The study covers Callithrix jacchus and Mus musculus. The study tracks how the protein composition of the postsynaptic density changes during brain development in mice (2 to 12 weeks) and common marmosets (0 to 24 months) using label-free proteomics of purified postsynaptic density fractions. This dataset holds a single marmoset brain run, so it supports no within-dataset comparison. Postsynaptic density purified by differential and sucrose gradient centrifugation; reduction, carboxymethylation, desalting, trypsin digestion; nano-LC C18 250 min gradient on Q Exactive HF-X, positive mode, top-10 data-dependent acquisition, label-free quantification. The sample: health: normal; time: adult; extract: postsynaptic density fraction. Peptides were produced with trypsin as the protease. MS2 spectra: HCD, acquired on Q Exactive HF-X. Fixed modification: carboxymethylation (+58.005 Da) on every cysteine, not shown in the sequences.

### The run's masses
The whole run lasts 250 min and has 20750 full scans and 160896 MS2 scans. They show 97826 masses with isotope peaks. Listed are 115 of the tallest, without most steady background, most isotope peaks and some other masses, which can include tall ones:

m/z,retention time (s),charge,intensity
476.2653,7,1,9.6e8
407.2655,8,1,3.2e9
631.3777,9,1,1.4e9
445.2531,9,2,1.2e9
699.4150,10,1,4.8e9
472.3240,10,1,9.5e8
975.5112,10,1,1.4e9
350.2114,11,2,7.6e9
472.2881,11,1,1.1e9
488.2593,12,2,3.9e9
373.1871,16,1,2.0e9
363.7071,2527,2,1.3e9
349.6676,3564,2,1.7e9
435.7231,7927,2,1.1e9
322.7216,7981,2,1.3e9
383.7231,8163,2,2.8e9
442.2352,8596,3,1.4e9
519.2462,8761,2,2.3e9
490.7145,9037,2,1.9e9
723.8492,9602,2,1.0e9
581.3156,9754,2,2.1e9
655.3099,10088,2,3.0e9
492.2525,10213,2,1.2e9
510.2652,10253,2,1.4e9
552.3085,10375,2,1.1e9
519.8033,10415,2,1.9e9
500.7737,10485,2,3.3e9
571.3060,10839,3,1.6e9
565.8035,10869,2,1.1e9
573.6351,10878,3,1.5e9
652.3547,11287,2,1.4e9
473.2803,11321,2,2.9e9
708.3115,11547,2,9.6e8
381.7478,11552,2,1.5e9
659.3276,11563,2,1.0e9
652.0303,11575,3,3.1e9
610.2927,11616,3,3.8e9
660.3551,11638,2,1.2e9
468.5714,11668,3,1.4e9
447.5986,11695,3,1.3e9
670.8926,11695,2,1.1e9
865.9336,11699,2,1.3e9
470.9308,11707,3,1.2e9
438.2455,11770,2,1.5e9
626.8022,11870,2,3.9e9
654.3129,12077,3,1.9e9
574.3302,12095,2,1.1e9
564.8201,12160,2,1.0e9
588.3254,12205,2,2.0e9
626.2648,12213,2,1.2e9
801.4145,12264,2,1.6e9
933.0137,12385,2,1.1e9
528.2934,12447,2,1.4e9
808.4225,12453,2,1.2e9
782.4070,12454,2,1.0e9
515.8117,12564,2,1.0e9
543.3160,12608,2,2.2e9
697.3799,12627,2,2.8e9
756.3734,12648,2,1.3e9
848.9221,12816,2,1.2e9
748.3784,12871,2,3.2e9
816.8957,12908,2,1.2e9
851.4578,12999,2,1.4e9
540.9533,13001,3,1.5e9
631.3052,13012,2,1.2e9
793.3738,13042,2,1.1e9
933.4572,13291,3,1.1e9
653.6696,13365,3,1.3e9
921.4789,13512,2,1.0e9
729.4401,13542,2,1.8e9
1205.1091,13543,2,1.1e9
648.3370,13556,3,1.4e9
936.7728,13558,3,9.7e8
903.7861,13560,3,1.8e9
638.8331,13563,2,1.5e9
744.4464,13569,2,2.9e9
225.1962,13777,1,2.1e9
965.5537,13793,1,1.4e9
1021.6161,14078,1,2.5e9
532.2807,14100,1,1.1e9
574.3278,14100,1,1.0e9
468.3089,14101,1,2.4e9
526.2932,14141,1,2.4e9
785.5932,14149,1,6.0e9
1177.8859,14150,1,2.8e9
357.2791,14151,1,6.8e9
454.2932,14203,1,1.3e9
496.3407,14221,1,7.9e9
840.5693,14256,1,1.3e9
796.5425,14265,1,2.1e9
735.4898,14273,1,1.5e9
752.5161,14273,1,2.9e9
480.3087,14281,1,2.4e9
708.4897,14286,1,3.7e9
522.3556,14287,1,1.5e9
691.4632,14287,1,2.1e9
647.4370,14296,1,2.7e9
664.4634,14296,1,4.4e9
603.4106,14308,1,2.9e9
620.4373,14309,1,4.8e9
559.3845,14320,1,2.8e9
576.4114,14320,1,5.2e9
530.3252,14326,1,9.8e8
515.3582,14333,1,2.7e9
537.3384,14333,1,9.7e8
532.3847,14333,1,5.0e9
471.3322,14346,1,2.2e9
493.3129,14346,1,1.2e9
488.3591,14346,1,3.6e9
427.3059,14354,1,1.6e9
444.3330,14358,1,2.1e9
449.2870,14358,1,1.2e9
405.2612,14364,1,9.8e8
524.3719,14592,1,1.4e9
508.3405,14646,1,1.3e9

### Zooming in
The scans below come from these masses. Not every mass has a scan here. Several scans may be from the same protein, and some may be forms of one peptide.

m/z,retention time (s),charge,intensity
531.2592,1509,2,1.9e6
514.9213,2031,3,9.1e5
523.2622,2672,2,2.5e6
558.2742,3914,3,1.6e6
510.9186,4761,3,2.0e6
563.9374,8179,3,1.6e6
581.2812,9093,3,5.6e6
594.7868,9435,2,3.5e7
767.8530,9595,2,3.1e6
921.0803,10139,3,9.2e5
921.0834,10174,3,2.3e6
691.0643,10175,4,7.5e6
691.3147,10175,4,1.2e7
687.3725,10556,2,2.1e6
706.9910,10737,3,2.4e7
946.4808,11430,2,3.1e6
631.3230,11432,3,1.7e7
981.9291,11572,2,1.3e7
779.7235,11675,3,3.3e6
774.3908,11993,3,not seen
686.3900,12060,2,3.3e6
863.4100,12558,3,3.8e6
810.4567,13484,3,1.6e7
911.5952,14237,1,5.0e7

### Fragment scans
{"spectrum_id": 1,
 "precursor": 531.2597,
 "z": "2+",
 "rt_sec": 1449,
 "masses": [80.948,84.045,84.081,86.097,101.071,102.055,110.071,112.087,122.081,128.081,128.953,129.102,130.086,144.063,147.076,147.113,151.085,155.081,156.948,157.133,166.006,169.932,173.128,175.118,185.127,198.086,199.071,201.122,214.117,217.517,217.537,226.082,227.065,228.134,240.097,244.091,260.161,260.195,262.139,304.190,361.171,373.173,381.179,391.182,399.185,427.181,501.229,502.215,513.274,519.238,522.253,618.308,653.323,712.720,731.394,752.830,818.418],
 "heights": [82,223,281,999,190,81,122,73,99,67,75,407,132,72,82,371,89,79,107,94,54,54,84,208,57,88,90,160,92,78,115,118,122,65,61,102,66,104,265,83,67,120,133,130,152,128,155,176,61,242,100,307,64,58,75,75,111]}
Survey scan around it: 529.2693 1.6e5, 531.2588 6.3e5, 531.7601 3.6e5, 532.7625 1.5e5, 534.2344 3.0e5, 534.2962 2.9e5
ID: QDSLVQEDK (very strong, 99%)
Identified fragments: 84.045 = imm E-H2O; 84.081 = imm K-NH3; 86.097 = imm L/I; 101.071 = a1; 102.055 = imm E; 129.102 = y1-H2O; 130.086 = y1-NH3; 147.113 = y1; 173.128 = int. SL-CO; 201.122 = int. SL; 226.082 = b2-H2O; 227.065 = b2-NH3; 228.134 = int. VQ; 244.091 = b2; 262.139 = y2; 373.173 = y3-H2O; 391.182 = y3; 427.181 = b4-NH3; 501.229 = y4-H2O; 502.215 = y4-NH3; 519.238 = y4; 522.253 = precursor-H2O++; 618.308 = y5; 653.323 = b6-H2O; 731.394 = y6; 818.418 = y7

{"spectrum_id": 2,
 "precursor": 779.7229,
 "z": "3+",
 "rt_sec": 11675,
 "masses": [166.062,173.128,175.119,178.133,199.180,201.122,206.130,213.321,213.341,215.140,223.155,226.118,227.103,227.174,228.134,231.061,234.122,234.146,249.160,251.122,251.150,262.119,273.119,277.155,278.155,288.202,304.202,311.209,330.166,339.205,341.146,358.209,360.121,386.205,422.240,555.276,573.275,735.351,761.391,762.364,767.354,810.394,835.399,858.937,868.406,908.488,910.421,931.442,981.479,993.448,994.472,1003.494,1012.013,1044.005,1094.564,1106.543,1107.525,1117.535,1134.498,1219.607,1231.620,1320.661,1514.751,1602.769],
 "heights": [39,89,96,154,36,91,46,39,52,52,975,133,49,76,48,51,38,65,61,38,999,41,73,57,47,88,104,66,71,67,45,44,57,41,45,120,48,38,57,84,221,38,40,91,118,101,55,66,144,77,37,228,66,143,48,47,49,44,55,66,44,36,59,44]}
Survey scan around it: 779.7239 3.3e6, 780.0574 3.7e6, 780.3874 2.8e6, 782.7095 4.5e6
ID: HLPGAIM[+15.9949]SPGEHILTPDSSFSK (strong, 90%)
Identified fragments: 199.180 = int. IL-CO; 215.140 = int. LT; 223.155 = a2; 226.118 = int. PGA; 227.174 = int. IL; 234.146 = y2; 251.150 = b2; 555.276 = y5; 767.354 = y7; 868.406 = y8; 931.442 = y17++; 981.479 = y9; 1012.013 = y20-CH4SO++; 1044.005 = y20++; 1094.564 = y10; 1106.543 = b11; 1231.620 = y11; 1514.751 = y14

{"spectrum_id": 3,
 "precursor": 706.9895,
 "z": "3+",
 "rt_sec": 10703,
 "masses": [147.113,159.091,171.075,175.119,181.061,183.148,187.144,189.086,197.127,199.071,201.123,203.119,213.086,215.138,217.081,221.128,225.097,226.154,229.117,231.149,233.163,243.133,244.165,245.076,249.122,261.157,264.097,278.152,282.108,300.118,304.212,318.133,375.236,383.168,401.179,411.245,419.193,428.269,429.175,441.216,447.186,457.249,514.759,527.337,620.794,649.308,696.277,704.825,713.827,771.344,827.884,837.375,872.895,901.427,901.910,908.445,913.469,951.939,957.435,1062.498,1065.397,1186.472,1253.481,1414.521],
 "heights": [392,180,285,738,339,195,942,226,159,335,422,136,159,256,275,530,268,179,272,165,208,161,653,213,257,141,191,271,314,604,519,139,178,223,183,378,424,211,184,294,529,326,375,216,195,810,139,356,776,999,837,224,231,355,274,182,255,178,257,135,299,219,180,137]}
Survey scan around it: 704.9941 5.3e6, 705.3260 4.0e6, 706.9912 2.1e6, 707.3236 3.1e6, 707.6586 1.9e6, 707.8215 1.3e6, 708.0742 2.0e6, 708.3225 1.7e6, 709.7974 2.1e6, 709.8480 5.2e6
ID: ESTFLDEGPDDEQEVPRR (very strong, 99%)
Identified fragments: 175.119 = y1; 189.086 = a2; 197.127 = int. VP; 199.071 = b2-H2O; 201.123 = int. LD-CO; 213.086 = int. PD; 217.081 = b2; 221.128 = int. TF-CO; 229.117 = int. LD; 233.163 = int. FL-CO; 245.076 = int. DE; 249.122 = int. TF; 261.157 = int. FL; 300.118 = b3-H2O; 318.133 = b3; 411.245 = y3-NH3; 428.269 = y3; 447.186 = b4-H2O; 457.249 = y7++; 514.759 = y8++; 527.337 = y4; 620.794 = y10++; 649.308 = y11++; 704.825 = y12-H2O++; 713.827 = y12++; 771.344 = y13++; 827.884 = y14++; 901.427 = y15++; 913.469 = y7; 951.939 = y16++

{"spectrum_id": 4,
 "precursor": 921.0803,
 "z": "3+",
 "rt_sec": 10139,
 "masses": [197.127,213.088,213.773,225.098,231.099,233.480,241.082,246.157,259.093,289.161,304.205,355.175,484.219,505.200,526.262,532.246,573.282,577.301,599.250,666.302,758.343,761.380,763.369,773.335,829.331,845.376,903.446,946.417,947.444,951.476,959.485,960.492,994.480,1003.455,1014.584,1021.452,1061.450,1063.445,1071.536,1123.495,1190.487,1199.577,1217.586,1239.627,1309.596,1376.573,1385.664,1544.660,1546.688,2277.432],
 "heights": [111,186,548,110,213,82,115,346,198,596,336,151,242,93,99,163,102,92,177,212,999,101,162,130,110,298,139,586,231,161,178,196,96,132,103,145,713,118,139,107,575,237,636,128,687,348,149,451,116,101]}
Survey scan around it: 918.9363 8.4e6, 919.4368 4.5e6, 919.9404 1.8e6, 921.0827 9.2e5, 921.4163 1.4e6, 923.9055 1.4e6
ID: EEPVGEHKDPVPAWEDTSPEQDNR (strong, 90%)
Identified fragments: 197.127 = int. PV; 213.088 = int. DP; 231.099 = a2; 241.082 = b2-H2O; 259.093 = b2; 289.161 = y2; 355.175 = int. PAW; 484.219 = int. PAWE; 532.246 = y4; 599.250 = int. PAWED; 758.343 = y6; 845.376 = y7; 946.417 = y8; 1003.455 = b9-H2O; 1021.452 = b9; 1061.450 = y9; 1190.487 = y10; 1199.577 = b11-H2O; 1217.586 = b11; 1376.573 = y11; 1385.664 = b13; 1544.660 = y13

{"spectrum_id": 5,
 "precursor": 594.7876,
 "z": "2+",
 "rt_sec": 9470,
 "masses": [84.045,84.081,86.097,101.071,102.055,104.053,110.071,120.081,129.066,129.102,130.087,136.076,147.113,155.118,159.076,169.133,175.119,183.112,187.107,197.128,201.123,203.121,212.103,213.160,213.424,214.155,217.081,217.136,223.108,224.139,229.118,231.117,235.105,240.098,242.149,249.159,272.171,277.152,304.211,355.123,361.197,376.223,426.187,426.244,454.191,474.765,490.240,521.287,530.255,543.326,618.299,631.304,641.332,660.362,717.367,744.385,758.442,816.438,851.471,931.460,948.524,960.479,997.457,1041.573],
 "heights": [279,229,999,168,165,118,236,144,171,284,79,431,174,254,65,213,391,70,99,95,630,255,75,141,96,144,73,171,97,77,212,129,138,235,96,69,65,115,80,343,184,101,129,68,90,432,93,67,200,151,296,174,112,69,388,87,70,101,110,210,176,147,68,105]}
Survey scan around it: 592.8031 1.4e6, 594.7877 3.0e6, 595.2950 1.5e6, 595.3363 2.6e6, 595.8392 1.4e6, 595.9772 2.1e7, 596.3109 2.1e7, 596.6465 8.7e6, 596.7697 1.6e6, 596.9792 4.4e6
ID: EQDVVQEWR (very strong, 99%)
Identified fragments: 84.045 = imm E-H2O; 101.071 = imm Q; 102.055 = a1; 175.119 = y1; 240.098 = b2-H2O; 355.123 = b3-H2O; 361.197 = y2; 454.191 = b4-H2O; 490.240 = y3; 618.299 = y4; 717.367 = y5; 816.438 = y6; 931.460 = y7

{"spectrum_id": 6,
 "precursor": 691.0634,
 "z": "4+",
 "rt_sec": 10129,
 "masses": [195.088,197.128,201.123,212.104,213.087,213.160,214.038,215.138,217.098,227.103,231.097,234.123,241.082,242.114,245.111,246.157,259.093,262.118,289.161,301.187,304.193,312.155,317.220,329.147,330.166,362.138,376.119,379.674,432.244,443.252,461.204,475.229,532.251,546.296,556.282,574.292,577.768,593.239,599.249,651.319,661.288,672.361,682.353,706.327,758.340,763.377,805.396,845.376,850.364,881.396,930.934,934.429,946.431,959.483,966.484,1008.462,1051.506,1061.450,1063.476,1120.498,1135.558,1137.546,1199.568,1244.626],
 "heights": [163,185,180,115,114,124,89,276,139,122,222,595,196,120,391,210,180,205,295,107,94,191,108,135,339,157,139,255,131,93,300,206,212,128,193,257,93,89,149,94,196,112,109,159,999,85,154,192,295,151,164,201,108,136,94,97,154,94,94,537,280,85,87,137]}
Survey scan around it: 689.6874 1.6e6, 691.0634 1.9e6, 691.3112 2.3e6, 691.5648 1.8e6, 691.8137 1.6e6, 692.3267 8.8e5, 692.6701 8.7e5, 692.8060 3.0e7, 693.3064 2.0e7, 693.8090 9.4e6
The same neutral mass as scan 4, at another charge and at about the same time. The peaks in common include that scan's b2, y2, y4, y6, y7, y8 and y9.
ID: EEPVGEHKDPVPAWEDTSPEQDNR (strong, 90%)
Identified fragments: 231.097 = a2; 241.082 = b2-H2O; 259.093 = b2; 289.161 = y2; 312.155 = int. DPV; 379.674 = y6++; 532.251 = y4; 599.249 = int. PAWED; 661.288 = y5; 758.340 = y6; 845.376 = y7; 946.431 = y8; 1061.450 = y9; 1199.568 = b11-H2O

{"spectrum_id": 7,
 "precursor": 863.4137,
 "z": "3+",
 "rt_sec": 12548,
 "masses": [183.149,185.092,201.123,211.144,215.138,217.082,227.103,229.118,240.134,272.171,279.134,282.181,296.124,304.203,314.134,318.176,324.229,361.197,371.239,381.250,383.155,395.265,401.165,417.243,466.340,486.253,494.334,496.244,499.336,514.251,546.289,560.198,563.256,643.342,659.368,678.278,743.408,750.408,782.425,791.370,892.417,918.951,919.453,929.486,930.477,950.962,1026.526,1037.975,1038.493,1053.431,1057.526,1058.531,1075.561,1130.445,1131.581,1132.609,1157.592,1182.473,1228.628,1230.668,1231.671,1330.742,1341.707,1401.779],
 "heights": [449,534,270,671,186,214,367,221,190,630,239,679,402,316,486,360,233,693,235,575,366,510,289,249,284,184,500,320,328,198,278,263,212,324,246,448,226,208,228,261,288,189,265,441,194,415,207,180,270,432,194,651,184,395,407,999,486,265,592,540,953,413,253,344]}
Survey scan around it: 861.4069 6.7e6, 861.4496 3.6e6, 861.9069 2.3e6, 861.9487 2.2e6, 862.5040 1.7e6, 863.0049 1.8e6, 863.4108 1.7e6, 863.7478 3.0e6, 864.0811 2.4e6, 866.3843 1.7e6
ID: SPESLSSPAM[+15.9949]EDIAVEWEDKVPR (very strong, 99%)
Identified fragments: 185.092 = b2; 272.171 = y2; 296.124 = b3-H2O; 314.134 = b3; 371.239 = y3; 383.155 = b4-H2O; 401.165 = b4; 486.253 = a5; 496.244 = b5-H2O; 499.336 = y4; 514.251 = b5; 560.198 = int. EWED; 743.408 = y6; 929.486 = y7; 950.962 = y16++; 1037.975 = y18++; 1058.531 = y8; 1157.592 = y9; 1228.628 = y10; 1341.707 = y11
Likely co-fragmented peptide: LPLAVVGSNTIIEVNGK, charge 2, m/z 862.50; its peaks: 211.144 = b2; 318.176 = y3; 324.229 = b3; 395.265 = b4; 417.243 = y4; 494.334 = b5; 546.289 = y5; 659.368 = y6; 1230.668 = y12

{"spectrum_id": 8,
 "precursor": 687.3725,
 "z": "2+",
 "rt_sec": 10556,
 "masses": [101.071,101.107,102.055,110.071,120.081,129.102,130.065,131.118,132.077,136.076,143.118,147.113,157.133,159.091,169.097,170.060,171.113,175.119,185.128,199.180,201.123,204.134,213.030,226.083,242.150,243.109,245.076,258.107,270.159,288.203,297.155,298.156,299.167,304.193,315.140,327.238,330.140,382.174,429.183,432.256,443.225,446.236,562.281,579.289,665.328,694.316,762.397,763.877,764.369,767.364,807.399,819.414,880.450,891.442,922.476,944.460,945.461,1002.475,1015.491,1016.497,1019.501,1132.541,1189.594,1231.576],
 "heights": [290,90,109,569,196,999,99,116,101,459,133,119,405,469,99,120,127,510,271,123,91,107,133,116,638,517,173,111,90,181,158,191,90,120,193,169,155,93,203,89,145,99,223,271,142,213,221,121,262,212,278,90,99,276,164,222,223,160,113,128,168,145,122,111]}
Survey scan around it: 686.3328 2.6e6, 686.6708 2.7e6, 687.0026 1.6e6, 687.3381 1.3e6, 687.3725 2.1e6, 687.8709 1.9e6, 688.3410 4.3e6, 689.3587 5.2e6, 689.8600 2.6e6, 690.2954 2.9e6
ID: ALGLQESLTQEGK (strong, 90%)
Identified fragments: 101.071 = imm Q; 101.107 = imm K; 102.055 = imm E; 129.102 = y1-H2O; 147.113 = y1; 157.133 = a2; 185.128 = b2; 204.134 = y2; 242.150 = b3; 443.225 = y4-H2O; 562.281 = y5; 762.397 = y7; 891.442 = y8; 1002.475 = y9-NH3; 1019.501 = y9; 1189.594 = y11

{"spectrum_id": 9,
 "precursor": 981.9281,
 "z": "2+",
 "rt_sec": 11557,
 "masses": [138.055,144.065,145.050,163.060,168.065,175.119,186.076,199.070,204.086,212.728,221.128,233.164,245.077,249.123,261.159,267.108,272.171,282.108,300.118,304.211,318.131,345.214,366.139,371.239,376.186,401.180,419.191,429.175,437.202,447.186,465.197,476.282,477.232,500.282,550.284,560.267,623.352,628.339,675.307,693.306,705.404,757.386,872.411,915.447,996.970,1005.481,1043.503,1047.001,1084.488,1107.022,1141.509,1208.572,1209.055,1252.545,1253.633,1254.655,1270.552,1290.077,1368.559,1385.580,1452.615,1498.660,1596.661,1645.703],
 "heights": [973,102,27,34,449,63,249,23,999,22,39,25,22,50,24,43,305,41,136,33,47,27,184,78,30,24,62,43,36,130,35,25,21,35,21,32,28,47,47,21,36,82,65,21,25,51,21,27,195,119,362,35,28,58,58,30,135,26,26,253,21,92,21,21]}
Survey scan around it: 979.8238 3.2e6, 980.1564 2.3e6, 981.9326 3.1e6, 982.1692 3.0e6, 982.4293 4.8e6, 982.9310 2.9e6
Compared with scan 3, the neutral mass is about 156.11 Da lighter. Shared peaks include scan 3's b3 and y1. Shifted by that mass: scan 3's y3 to 272.171 (y2 here), y4 to 371.239 (y3 here).
ID: ESTFLDEGPDDEQEVPR (very strong, 99%)
Identified fragments: 175.119 = y1; 199.070 = b2-H2O; 272.171 = y2; 300.118 = b3-H2O; 318.131 = b3; 371.239 = y3; 376.186 = int. FLD; 437.202 = a4; 447.186 = b4-H2O; 465.197 = b4; 477.232 = int. TFLD; 500.282 = y4; 560.267 = b5-H2O; 628.339 = y5; 693.306 = b6; 757.386 = y6; 872.411 = y7; 1084.488 = y9; 1141.509 = y10; 1252.545 = y11-H2O; 1270.552 = y11; 1368.559 = y12-NH3; 1385.580 = y12; 1498.660 = y13

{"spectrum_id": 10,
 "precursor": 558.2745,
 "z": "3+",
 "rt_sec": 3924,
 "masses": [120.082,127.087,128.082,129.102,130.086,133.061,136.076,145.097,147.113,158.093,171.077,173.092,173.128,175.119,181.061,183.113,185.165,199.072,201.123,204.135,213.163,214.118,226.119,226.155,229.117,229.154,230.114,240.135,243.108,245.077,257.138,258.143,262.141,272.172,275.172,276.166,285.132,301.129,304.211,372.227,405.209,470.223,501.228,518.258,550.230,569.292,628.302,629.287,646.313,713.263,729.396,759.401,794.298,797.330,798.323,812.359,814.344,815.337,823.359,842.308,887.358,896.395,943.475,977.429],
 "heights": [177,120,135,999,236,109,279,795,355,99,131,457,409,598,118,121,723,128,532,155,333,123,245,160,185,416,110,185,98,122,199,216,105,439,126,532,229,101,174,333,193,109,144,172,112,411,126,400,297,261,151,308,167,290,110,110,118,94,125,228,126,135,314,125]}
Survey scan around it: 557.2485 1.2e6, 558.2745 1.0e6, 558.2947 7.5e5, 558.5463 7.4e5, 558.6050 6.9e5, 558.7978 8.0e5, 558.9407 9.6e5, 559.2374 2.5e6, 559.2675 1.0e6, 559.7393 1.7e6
ID: ESEPKDEVLQQQDK (strong, 90%)
Identified fragments: 129.102 = y1-H2O; 130.086 = y1-NH3; 147.113 = y1; 199.072 = b2-H2O; 262.141 = y2; 501.228 = y4-NH3; 518.258 = y4; 628.302 = y5-H2O; 629.287 = y5-NH3; 646.313 = y5; 759.401 = y6; 797.330 = b7-H2O; 798.323 = b7-NH3; 815.337 = b7; 896.395 = b8-H2O

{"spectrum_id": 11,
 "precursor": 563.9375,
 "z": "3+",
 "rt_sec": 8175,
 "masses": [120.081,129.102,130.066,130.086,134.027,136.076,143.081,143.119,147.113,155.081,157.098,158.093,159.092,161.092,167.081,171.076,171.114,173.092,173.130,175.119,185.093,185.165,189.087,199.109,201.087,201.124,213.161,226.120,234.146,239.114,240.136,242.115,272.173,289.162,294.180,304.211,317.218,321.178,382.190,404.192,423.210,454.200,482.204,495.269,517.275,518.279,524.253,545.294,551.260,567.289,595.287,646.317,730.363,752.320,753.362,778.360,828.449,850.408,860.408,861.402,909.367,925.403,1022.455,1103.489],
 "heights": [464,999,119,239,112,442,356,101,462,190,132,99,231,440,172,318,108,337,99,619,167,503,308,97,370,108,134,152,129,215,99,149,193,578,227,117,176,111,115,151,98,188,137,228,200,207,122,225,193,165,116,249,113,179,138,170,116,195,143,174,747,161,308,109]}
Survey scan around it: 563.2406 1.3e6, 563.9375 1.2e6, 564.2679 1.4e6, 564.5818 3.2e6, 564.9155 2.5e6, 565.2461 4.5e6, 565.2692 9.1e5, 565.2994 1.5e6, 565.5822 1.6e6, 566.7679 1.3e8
ID: REHTTQSPWASDFK (very strong, 99%)
Identified fragments: 120.081 = imm F; 129.102 = y1-H2O; 130.086 = y1-NH3; 147.113 = y1; 159.092 = imm W; 294.180 = y2; 423.210 = b3; 524.253 = b4; 753.362 = b6; 850.408 = y7

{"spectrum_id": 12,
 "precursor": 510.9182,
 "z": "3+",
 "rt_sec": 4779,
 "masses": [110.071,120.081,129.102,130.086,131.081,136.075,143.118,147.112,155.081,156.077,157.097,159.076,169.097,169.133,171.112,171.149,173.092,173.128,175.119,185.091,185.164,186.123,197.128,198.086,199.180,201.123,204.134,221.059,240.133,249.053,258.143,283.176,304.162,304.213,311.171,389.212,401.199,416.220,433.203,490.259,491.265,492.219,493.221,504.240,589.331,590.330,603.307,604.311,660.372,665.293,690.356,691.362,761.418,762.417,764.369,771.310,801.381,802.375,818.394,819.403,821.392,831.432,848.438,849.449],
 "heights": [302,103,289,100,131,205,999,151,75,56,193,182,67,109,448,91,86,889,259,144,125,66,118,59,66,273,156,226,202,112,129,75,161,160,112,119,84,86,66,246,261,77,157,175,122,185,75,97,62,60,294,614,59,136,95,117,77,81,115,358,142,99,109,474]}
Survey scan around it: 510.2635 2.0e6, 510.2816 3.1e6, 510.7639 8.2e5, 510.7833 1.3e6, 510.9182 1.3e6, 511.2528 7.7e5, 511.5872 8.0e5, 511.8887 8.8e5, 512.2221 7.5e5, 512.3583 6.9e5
ID: SPASSLSHSTLSGDGK (strong, 90%)
Identified fragments: 110.071 = imm H; 129.102 = y1-H2O; 130.086 = y1-NH3; 147.112 = y1; 157.097 = a2; 185.091 = b2; 186.123 = y2-H2O; 204.134 = y2; 764.369 = y8
Likely co-fragmented peptide: GLSATVTGGQK, charge 2, m/z 509.78; its peaks: 171.112 = b2; 258.143 = b3; 389.212 = y4; 490.259 = y5; 589.331 = y6; 761.418 = y8

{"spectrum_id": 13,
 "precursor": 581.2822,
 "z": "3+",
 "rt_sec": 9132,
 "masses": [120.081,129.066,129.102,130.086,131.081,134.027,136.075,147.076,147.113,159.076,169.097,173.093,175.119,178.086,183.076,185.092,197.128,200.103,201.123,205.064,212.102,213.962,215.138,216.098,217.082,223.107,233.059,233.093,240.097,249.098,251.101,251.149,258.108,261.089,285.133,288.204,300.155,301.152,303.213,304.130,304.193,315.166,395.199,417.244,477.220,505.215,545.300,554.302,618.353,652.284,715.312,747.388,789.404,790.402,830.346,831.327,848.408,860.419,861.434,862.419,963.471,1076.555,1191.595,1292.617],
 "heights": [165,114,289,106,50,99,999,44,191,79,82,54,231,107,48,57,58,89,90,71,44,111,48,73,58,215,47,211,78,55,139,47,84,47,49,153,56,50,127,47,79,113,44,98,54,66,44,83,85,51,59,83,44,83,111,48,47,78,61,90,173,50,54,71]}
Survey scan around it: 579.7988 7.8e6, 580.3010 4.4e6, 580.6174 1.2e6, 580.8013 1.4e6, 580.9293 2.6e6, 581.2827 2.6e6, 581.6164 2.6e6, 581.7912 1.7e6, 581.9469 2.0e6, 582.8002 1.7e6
ID: YSAQTDITDESLDRK (very strong, 99%)
Identified fragments: 129.102 = y1-H2O; 130.086 = y1-NH3; 131.081 = int. SA-CO; 136.075 = imm Y; 147.113 = y1; 159.076 = int. SA; 197.128 = int. IT-H2O; 200.103 = int. AQ; 201.123 = int. SL; 215.138 = int. IT; 217.082 = int. TD; 223.107 = a2; 233.093 = b2-H2O; 251.101 = b2; 301.152 = int. AQT; 303.213 = y2; 304.130 = b3-H2O; 618.353 = y5; 747.388 = y6; 862.419 = y7; 963.471 = y8; 1076.555 = y9; 1191.595 = y10; 1292.617 = y11
Likely co-fragmented peptide: EQQHFLQDCHELR, charge 3, m/z 580.93; its peaks: 175.119 = y1; 258.108 = b2; 288.204 = y2; 417.244 = y3; 554.302 = y4; 715.312 = y5; 830.346 = y6

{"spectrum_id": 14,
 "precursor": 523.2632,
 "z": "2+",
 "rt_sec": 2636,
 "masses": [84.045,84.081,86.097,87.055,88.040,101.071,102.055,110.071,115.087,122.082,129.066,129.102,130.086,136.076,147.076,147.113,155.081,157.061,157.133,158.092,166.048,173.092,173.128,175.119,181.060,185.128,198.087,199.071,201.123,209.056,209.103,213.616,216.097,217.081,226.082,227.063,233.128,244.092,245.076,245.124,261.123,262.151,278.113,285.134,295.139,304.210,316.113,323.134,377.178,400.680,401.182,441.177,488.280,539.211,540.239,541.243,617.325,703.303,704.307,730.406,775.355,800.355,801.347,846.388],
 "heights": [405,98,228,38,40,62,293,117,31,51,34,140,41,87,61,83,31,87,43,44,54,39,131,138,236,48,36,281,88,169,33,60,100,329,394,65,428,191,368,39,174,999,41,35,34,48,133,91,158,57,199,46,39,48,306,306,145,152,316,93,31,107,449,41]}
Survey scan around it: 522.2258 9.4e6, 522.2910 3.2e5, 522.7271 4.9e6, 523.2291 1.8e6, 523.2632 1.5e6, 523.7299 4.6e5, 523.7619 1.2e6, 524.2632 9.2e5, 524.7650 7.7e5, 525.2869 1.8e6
ID: DEALEQNVK (very strong, 99%)
Identified fragments: 84.045 = imm E-H2O; 84.081 = imm K-NH3; 86.097 = imm L/I; 87.055 = imm N; 88.040 = a1; 101.071 = imm Q; 102.055 = imm E; 129.102 = y1-H2O; 130.086 = y1-NH3; 147.113 = y1; 217.081 = a2; 227.063 = b2-H2O; 245.076 = b2; 316.113 = b3; 488.280 = y4; 617.325 = y5; 730.406 = y6
Likely co-fragmented peptide: ENPYYDSR, charge 2, m/z 522.23; its peaks: 175.119 = y1; 244.092 = b2; 262.151 = y2; 377.178 = y3; 540.239 = y4; 703.303 = y5; 800.355 = y6

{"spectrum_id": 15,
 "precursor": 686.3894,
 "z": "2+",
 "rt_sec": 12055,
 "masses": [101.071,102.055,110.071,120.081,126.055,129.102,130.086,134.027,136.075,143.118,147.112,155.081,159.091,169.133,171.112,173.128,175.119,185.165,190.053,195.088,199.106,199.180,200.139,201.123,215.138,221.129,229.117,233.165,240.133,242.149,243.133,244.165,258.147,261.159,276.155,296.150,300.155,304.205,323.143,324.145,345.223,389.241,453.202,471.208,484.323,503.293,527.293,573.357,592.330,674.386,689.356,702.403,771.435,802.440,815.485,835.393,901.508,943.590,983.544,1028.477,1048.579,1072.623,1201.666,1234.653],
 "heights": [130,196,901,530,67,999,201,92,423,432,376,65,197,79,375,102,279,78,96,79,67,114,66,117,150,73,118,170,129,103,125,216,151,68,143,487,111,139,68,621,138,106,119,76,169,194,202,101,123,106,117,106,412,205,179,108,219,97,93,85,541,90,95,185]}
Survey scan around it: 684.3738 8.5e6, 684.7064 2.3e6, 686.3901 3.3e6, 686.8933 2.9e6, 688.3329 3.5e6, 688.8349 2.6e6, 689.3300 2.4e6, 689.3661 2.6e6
ID: AVEEKLEALLEK (very strong, 99%)
Identified fragments: 102.055 = imm E; 129.102 = y1-H2O; 130.086 = y1-NH3; 143.118 = a2; 147.112 = y1; 171.112 = b2; 258.147 = y2-H2O; 276.155 = y2; 300.155 = b3; 389.241 = y3; 573.357 = y5; 592.330 = y10-H2O++; 702.403 = y6; 815.485 = y7; 983.544 = b9; 1072.623 = y9; 1201.666 = y10

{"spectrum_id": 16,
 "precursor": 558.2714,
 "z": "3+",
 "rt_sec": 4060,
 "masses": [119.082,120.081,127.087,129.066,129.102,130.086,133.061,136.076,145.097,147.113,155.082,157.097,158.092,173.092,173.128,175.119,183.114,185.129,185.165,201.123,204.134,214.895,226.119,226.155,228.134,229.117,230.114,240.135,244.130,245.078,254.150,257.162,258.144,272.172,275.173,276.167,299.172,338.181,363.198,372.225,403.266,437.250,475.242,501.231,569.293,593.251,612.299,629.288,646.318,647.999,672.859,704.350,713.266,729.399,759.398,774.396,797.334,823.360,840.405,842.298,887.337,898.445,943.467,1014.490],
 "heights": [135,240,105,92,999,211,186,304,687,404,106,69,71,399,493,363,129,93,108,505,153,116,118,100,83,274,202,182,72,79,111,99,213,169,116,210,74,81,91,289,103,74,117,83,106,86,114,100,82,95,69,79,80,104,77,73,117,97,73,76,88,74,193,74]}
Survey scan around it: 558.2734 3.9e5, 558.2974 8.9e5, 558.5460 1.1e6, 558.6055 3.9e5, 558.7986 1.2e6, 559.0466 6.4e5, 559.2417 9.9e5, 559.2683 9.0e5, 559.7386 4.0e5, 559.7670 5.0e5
Same precursor as scan 10, but 2 min later. Recurring here: scan 10's y1, y5 and y6.
ID: ESEPKDEVLQQQDK (weak, 55%)
Identified fragments: 129.102 = y1-H2O; 130.086 = y1-NH3; 147.113 = y1; 244.130 = y2-H2O; 501.231 = y4-NH3; 629.288 = y5-NH3; 646.318 = y5; 759.398 = y6; 797.334 = b7-H2O

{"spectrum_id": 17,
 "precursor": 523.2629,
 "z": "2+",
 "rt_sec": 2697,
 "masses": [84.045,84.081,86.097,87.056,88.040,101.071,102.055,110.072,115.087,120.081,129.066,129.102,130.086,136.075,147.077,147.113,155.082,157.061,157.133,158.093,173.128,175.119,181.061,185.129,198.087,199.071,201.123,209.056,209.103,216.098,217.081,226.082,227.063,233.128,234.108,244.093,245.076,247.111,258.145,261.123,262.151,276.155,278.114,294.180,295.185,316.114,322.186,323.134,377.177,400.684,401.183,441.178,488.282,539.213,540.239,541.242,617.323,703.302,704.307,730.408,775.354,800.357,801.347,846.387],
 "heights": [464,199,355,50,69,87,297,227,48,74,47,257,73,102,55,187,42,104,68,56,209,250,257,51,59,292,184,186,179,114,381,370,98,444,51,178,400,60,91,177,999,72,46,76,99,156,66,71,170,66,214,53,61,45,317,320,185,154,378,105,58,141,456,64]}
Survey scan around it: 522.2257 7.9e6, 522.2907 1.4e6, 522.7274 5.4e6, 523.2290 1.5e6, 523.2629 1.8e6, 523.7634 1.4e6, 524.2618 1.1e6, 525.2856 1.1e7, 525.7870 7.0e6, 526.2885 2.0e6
Same precursor as scan 14. Recurring here: scan 14's b2, b3, y1, y4, y5 and y6.
ID: DEALEQNVK (very strong, 99%)
Identified fragments: 84.045 = imm E-H2O; 84.081 = imm K-NH3; 86.097 = imm L/I; 87.056 = imm N; 88.040 = a1; 101.071 = imm Q; 102.055 = imm E; 129.102 = y1-H2O; 130.086 = y1-NH3; 147.113 = y1; 217.081 = a2; 227.063 = b2-H2O; 245.076 = b2; 316.114 = b3; 488.282 = y4; 617.323 = y5; 730.408 = y6
Likely co-fragmented peptide: ENPYYDSR, charge 2, m/z 522.23; its peaks: 175.119 = y1; 244.093 = b2; 262.151 = y2; 377.177 = y3; 540.239 = y4; 703.302 = y5; 800.357 = y6

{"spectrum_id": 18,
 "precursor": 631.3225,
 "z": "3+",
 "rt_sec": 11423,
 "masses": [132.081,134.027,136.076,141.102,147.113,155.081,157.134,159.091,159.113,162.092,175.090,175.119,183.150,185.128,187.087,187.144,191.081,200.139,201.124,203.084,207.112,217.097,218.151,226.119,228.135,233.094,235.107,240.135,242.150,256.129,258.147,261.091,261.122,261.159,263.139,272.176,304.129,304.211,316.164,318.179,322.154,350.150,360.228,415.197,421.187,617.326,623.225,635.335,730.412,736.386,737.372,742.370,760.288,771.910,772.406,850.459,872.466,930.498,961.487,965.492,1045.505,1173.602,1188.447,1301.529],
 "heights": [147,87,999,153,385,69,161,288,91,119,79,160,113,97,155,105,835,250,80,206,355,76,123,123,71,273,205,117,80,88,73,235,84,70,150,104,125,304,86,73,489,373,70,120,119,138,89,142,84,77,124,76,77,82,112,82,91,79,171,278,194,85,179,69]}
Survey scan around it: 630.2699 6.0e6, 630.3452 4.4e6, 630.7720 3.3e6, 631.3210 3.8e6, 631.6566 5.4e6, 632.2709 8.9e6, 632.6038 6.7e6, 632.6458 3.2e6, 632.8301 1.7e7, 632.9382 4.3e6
Against scan 14, the neutral mass is about 846.43 Da heavier. Recurring here: scan 14's y1, y5 and y6.
ID: YWALGQKDEALEQNVK (very strong, 99%)
Identified fragments: 136.076 = imm Y; 147.113 = y1; 159.091 = imm W; 242.150 = int. ALG; 322.154 = a2; 350.150 = b2; 360.228 = y3; 421.187 = b3; 617.326 = y5; 730.412 = y6; 736.386 = y13++; 771.910 = y14++; 772.406 = y14++ iso1; 930.498 = y8; 1045.505 = y9; 1173.602 = y10

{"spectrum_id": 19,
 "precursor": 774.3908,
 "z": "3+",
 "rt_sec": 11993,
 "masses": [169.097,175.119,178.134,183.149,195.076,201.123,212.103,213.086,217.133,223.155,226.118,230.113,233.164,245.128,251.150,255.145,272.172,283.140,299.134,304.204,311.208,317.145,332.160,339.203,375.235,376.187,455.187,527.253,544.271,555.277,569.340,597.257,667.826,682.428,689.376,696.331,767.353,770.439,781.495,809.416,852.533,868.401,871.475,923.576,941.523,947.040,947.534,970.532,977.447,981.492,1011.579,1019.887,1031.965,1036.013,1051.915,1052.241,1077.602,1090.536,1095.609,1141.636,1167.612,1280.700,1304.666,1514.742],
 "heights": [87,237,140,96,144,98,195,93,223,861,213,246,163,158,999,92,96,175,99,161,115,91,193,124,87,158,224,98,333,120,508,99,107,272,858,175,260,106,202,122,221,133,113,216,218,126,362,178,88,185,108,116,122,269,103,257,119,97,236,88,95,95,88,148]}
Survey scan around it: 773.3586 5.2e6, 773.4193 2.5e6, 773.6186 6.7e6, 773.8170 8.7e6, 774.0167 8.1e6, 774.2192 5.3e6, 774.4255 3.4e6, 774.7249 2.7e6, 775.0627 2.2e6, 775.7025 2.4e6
Compared with scan 2, this peptide measures about 16.00 Da lighter. Shared peaks include that scan's b2, y5, y7, y8, y9 and y14. Shifted by that mass, divided by the ion's charge: scan 2's b11 to 1090.536, y20++ to 1036.013.
ID: HLPGAIMSPGEHILTPDSSFSK (strong, 90%)
Identified fragments: 223.155 = a2; 226.118 = int. PGA; 251.150 = b2; 339.203 = int. LPGA; 555.277 = y5; 767.353 = y7; 868.401 = y8; 981.492 = y9; 1036.013 = y20++; 1090.536 = b11; 1514.742 = y14
Likely co-fragmented peptide: AVPGGAGDAAVLPSLPR, charge 2, m/z 774.43; its peaks: 175.119 = y1; 272.172 = y2; 569.340 = y5; 682.428 = y6; 696.331 = b9; 781.495 = y7; 852.533 = y8; 1095.609 = y11; 1280.700 = y14

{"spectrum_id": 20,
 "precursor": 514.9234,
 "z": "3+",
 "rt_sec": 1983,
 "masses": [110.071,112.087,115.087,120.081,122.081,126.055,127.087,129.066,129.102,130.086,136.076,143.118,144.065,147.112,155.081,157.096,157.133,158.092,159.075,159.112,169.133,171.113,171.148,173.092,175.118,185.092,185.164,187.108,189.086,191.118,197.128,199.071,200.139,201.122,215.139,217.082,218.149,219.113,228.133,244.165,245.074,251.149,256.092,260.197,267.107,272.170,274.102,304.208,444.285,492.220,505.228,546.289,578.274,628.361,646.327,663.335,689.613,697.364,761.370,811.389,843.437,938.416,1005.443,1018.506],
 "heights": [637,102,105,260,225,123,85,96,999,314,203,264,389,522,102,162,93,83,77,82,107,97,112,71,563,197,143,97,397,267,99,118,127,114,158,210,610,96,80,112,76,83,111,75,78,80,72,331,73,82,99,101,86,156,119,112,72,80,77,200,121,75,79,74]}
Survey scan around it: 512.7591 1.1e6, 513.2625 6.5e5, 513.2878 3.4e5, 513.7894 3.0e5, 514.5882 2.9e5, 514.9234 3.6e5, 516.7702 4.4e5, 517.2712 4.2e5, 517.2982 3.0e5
ID: DTGIHEKDEALDAK picked at isotope +1 (very strong, 99%)
Identified fragments: 110.071 = imm H; 129.102 = y1-H2O; 130.086 = y1-NH3; 147.112 = y1; 189.086 = a2; 199.071 = b2-H2O; 200.139 = y2-H2O; 201.122 = y2-NH3; 217.082 = b2; 218.149 = y2; 256.092 = b3-H2O; 274.102 = b3; 578.274 = y10++; 663.335 = y12++; 761.370 = y7; 1018.506 = y9

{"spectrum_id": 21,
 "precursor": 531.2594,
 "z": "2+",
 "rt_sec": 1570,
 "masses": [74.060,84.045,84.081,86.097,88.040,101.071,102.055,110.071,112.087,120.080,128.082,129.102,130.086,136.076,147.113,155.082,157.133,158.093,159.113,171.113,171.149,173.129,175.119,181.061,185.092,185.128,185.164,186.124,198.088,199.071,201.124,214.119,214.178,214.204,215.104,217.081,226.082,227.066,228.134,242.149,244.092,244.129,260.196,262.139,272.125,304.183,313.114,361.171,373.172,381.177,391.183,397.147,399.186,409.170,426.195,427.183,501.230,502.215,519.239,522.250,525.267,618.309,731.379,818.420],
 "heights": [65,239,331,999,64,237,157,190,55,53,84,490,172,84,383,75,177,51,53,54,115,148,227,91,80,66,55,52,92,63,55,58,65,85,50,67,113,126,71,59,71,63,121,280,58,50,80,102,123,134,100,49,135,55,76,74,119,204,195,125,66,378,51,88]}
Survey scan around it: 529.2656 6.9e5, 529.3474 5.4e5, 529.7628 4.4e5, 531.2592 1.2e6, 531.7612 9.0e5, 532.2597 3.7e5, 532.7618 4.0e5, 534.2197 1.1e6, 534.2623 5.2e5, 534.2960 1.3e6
The same precursor as scan 1, but 2 min later. Recurring here: scan 1's b2, y1, y2, y3, y4, y5 and y7.
ID: QDSLVQEDK (very strong, 99%)
Identified fragments: 84.045 = imm E-H2O; 84.081 = imm K-NH3; 86.097 = imm L/I; 88.040 = imm D; 101.071 = a1; 102.055 = imm E; 129.102 = y1-H2O; 130.086 = y1-NH3; 147.113 = y1; 173.129 = int. SL-CO; 201.124 = int. SL; 226.082 = b2-H2O; 227.066 = b2-NH3; 228.134 = int. VQ; 244.092 = b2; 244.129 = y2-H2O; 262.139 = y2; 313.114 = b3-H2O; 373.172 = y3-H2O; 391.183 = y3; 426.195 = b4-H2O; 427.183 = b4-NH3; 501.230 = y4-H2O; 502.215 = y4-NH3; 519.239 = y4; 522.250 = precursor-H2O++; 525.267 = b5-H2O; 618.309 = y5; 818.420 = y7

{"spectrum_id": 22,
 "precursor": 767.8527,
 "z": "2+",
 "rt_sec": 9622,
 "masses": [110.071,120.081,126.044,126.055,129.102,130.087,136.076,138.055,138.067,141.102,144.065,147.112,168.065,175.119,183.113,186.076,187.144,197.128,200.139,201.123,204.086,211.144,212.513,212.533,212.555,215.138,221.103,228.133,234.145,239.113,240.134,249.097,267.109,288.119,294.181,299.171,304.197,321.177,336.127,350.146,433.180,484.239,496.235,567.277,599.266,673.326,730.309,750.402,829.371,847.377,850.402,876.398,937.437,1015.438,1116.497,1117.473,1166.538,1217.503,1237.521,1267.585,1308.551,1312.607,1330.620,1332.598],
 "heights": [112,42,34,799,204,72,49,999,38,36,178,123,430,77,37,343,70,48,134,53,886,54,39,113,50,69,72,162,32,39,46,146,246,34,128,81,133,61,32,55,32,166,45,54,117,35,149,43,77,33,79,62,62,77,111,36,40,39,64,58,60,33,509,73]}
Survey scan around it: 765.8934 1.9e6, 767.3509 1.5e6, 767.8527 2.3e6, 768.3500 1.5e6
ID: EHTTQSPWASDFK picked at isotope +1 (very strong, 99%)
Identified fragments: 110.071 = imm H; 120.081 = imm F; 129.102 = y1-H2O; 130.087 = y1-NH3; 147.112 = y1; 239.113 = a2; 249.097 = b2-H2O; 267.109 = b2; 294.181 = y2; 350.146 = b3-H2O; 496.235 = y4; 567.277 = y5; 850.402 = y7; 937.437 = y8; 1166.538 = y10; 1267.585 = y11

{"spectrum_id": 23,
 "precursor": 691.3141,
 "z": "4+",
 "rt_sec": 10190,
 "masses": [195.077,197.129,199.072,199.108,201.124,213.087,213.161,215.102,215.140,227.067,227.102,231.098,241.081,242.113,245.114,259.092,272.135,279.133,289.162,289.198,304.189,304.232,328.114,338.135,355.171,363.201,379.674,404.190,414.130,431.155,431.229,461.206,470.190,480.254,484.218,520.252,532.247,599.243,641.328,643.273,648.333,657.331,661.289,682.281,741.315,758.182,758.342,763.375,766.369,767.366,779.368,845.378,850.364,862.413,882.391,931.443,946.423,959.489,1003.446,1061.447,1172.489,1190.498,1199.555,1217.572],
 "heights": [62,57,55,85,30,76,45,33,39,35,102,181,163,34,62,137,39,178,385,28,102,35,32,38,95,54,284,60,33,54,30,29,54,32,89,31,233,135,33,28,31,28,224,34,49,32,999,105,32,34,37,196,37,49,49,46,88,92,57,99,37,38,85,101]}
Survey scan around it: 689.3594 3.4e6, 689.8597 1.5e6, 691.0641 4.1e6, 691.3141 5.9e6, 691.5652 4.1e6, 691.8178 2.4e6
ID: EEPVGEHKDPVPAWEDTSPEQDNR picked at isotope +1 (strong, 90%)
Identified fragments: 197.129 = int. PV; 199.108 = int. EP-CO; 213.087 = int. DP; 227.102 = int. EP; 231.098 = a2; 241.081 = b2-H2O; 259.092 = b2; 272.135 = y2-NH3; 289.162 = y2; 338.135 = b3-H2O; 379.674 = y6++; 404.190 = y3; 431.155 = int. WED; 470.190 = int. PEQD; 484.218 = int. PAWE; 520.252 = int. PVGEH; 532.247 = y4; 599.243 = int. PAWED; 643.273 = y5-H2O; 661.289 = y5; 741.315 = y6-NH3; 758.342 = y6; 845.378 = y7; 946.423 = y8; 1003.446 = b9-H2O; 1061.447 = y9; 1172.489 = y10-H2O; 1190.498 = y10; 1217.572 = b11

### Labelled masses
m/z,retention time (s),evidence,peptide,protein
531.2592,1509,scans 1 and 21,QDSLVQEDK,MAP1A
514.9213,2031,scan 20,DTGIHEKDEALDAK picked at isotope +1,MAP1A
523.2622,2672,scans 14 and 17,DEALEQNVK,MAP1A
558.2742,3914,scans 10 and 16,ESEPKDEVLQQQDK,MAP1A
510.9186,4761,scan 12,SPASSLSHSTLSGDGK,MAP1A
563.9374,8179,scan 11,REHTTQSPWASDFK,MAP1A
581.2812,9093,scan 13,YSAQTDITDESLDRK,MAP1A
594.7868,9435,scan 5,EQDVVQEWR,MAP1A
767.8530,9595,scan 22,EHTTQSPWASDFK picked at isotope +1,MAP1A
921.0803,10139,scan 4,EEPVGEHKDPVPAWEDTSPEQDNR,MAP1A
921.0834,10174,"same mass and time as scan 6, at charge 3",EEPVGEHKDPVPAWEDTSPEQDNR,MAP1A
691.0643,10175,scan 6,EEPVGEHKDPVPAWEDTSPEQDNR,MAP1A
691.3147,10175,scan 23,EEPVGEHKDPVPAWEDTSPEQDNR picked at isotope +1,MAP1A
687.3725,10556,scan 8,ALGLQESLTQEGK,MAP1A
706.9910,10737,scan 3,ESTFLDEGPDDEQEVPRR,MAP1A
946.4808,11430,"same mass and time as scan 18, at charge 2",YWALGQKDEALEQNVK,MAP1A
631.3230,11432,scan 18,YWALGQKDEALEQNVK,MAP1A
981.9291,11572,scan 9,ESTFLDEGPDDEQEVPR,MAP1A
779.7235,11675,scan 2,HLPGAIM[+15.9949]SPGEHILTPDSSFSK,MAP1A
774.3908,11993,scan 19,HLPGAIMSPGEHILTPDSSFSK,MAP1A
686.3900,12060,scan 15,AVEEKLEALLEK,MAP1A
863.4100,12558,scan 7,SPESLSSPAM[+15.9949]EDIAVEWEDKVPR,MAP1A
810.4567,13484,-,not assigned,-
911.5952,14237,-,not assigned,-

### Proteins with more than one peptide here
- Scans 1, 2, 3, 4, 5, 6, 7, 8, 9, 10, 11, 12, 13, 14, 15, 17, 18, 19, 20, 21, 22 and 23: 17 peptides of Microtubule associated protein 1A (MAP1A, F7HYN0). These scans cover residues 1511-1586, 1597-1610, 1622-1635, 1793-1808, 1819-1827, 1846-1857, 1860-1872, 1883-1891, 1898-1921 and 1966-1996 of its 3042 residues. Scan 16 may belong here too.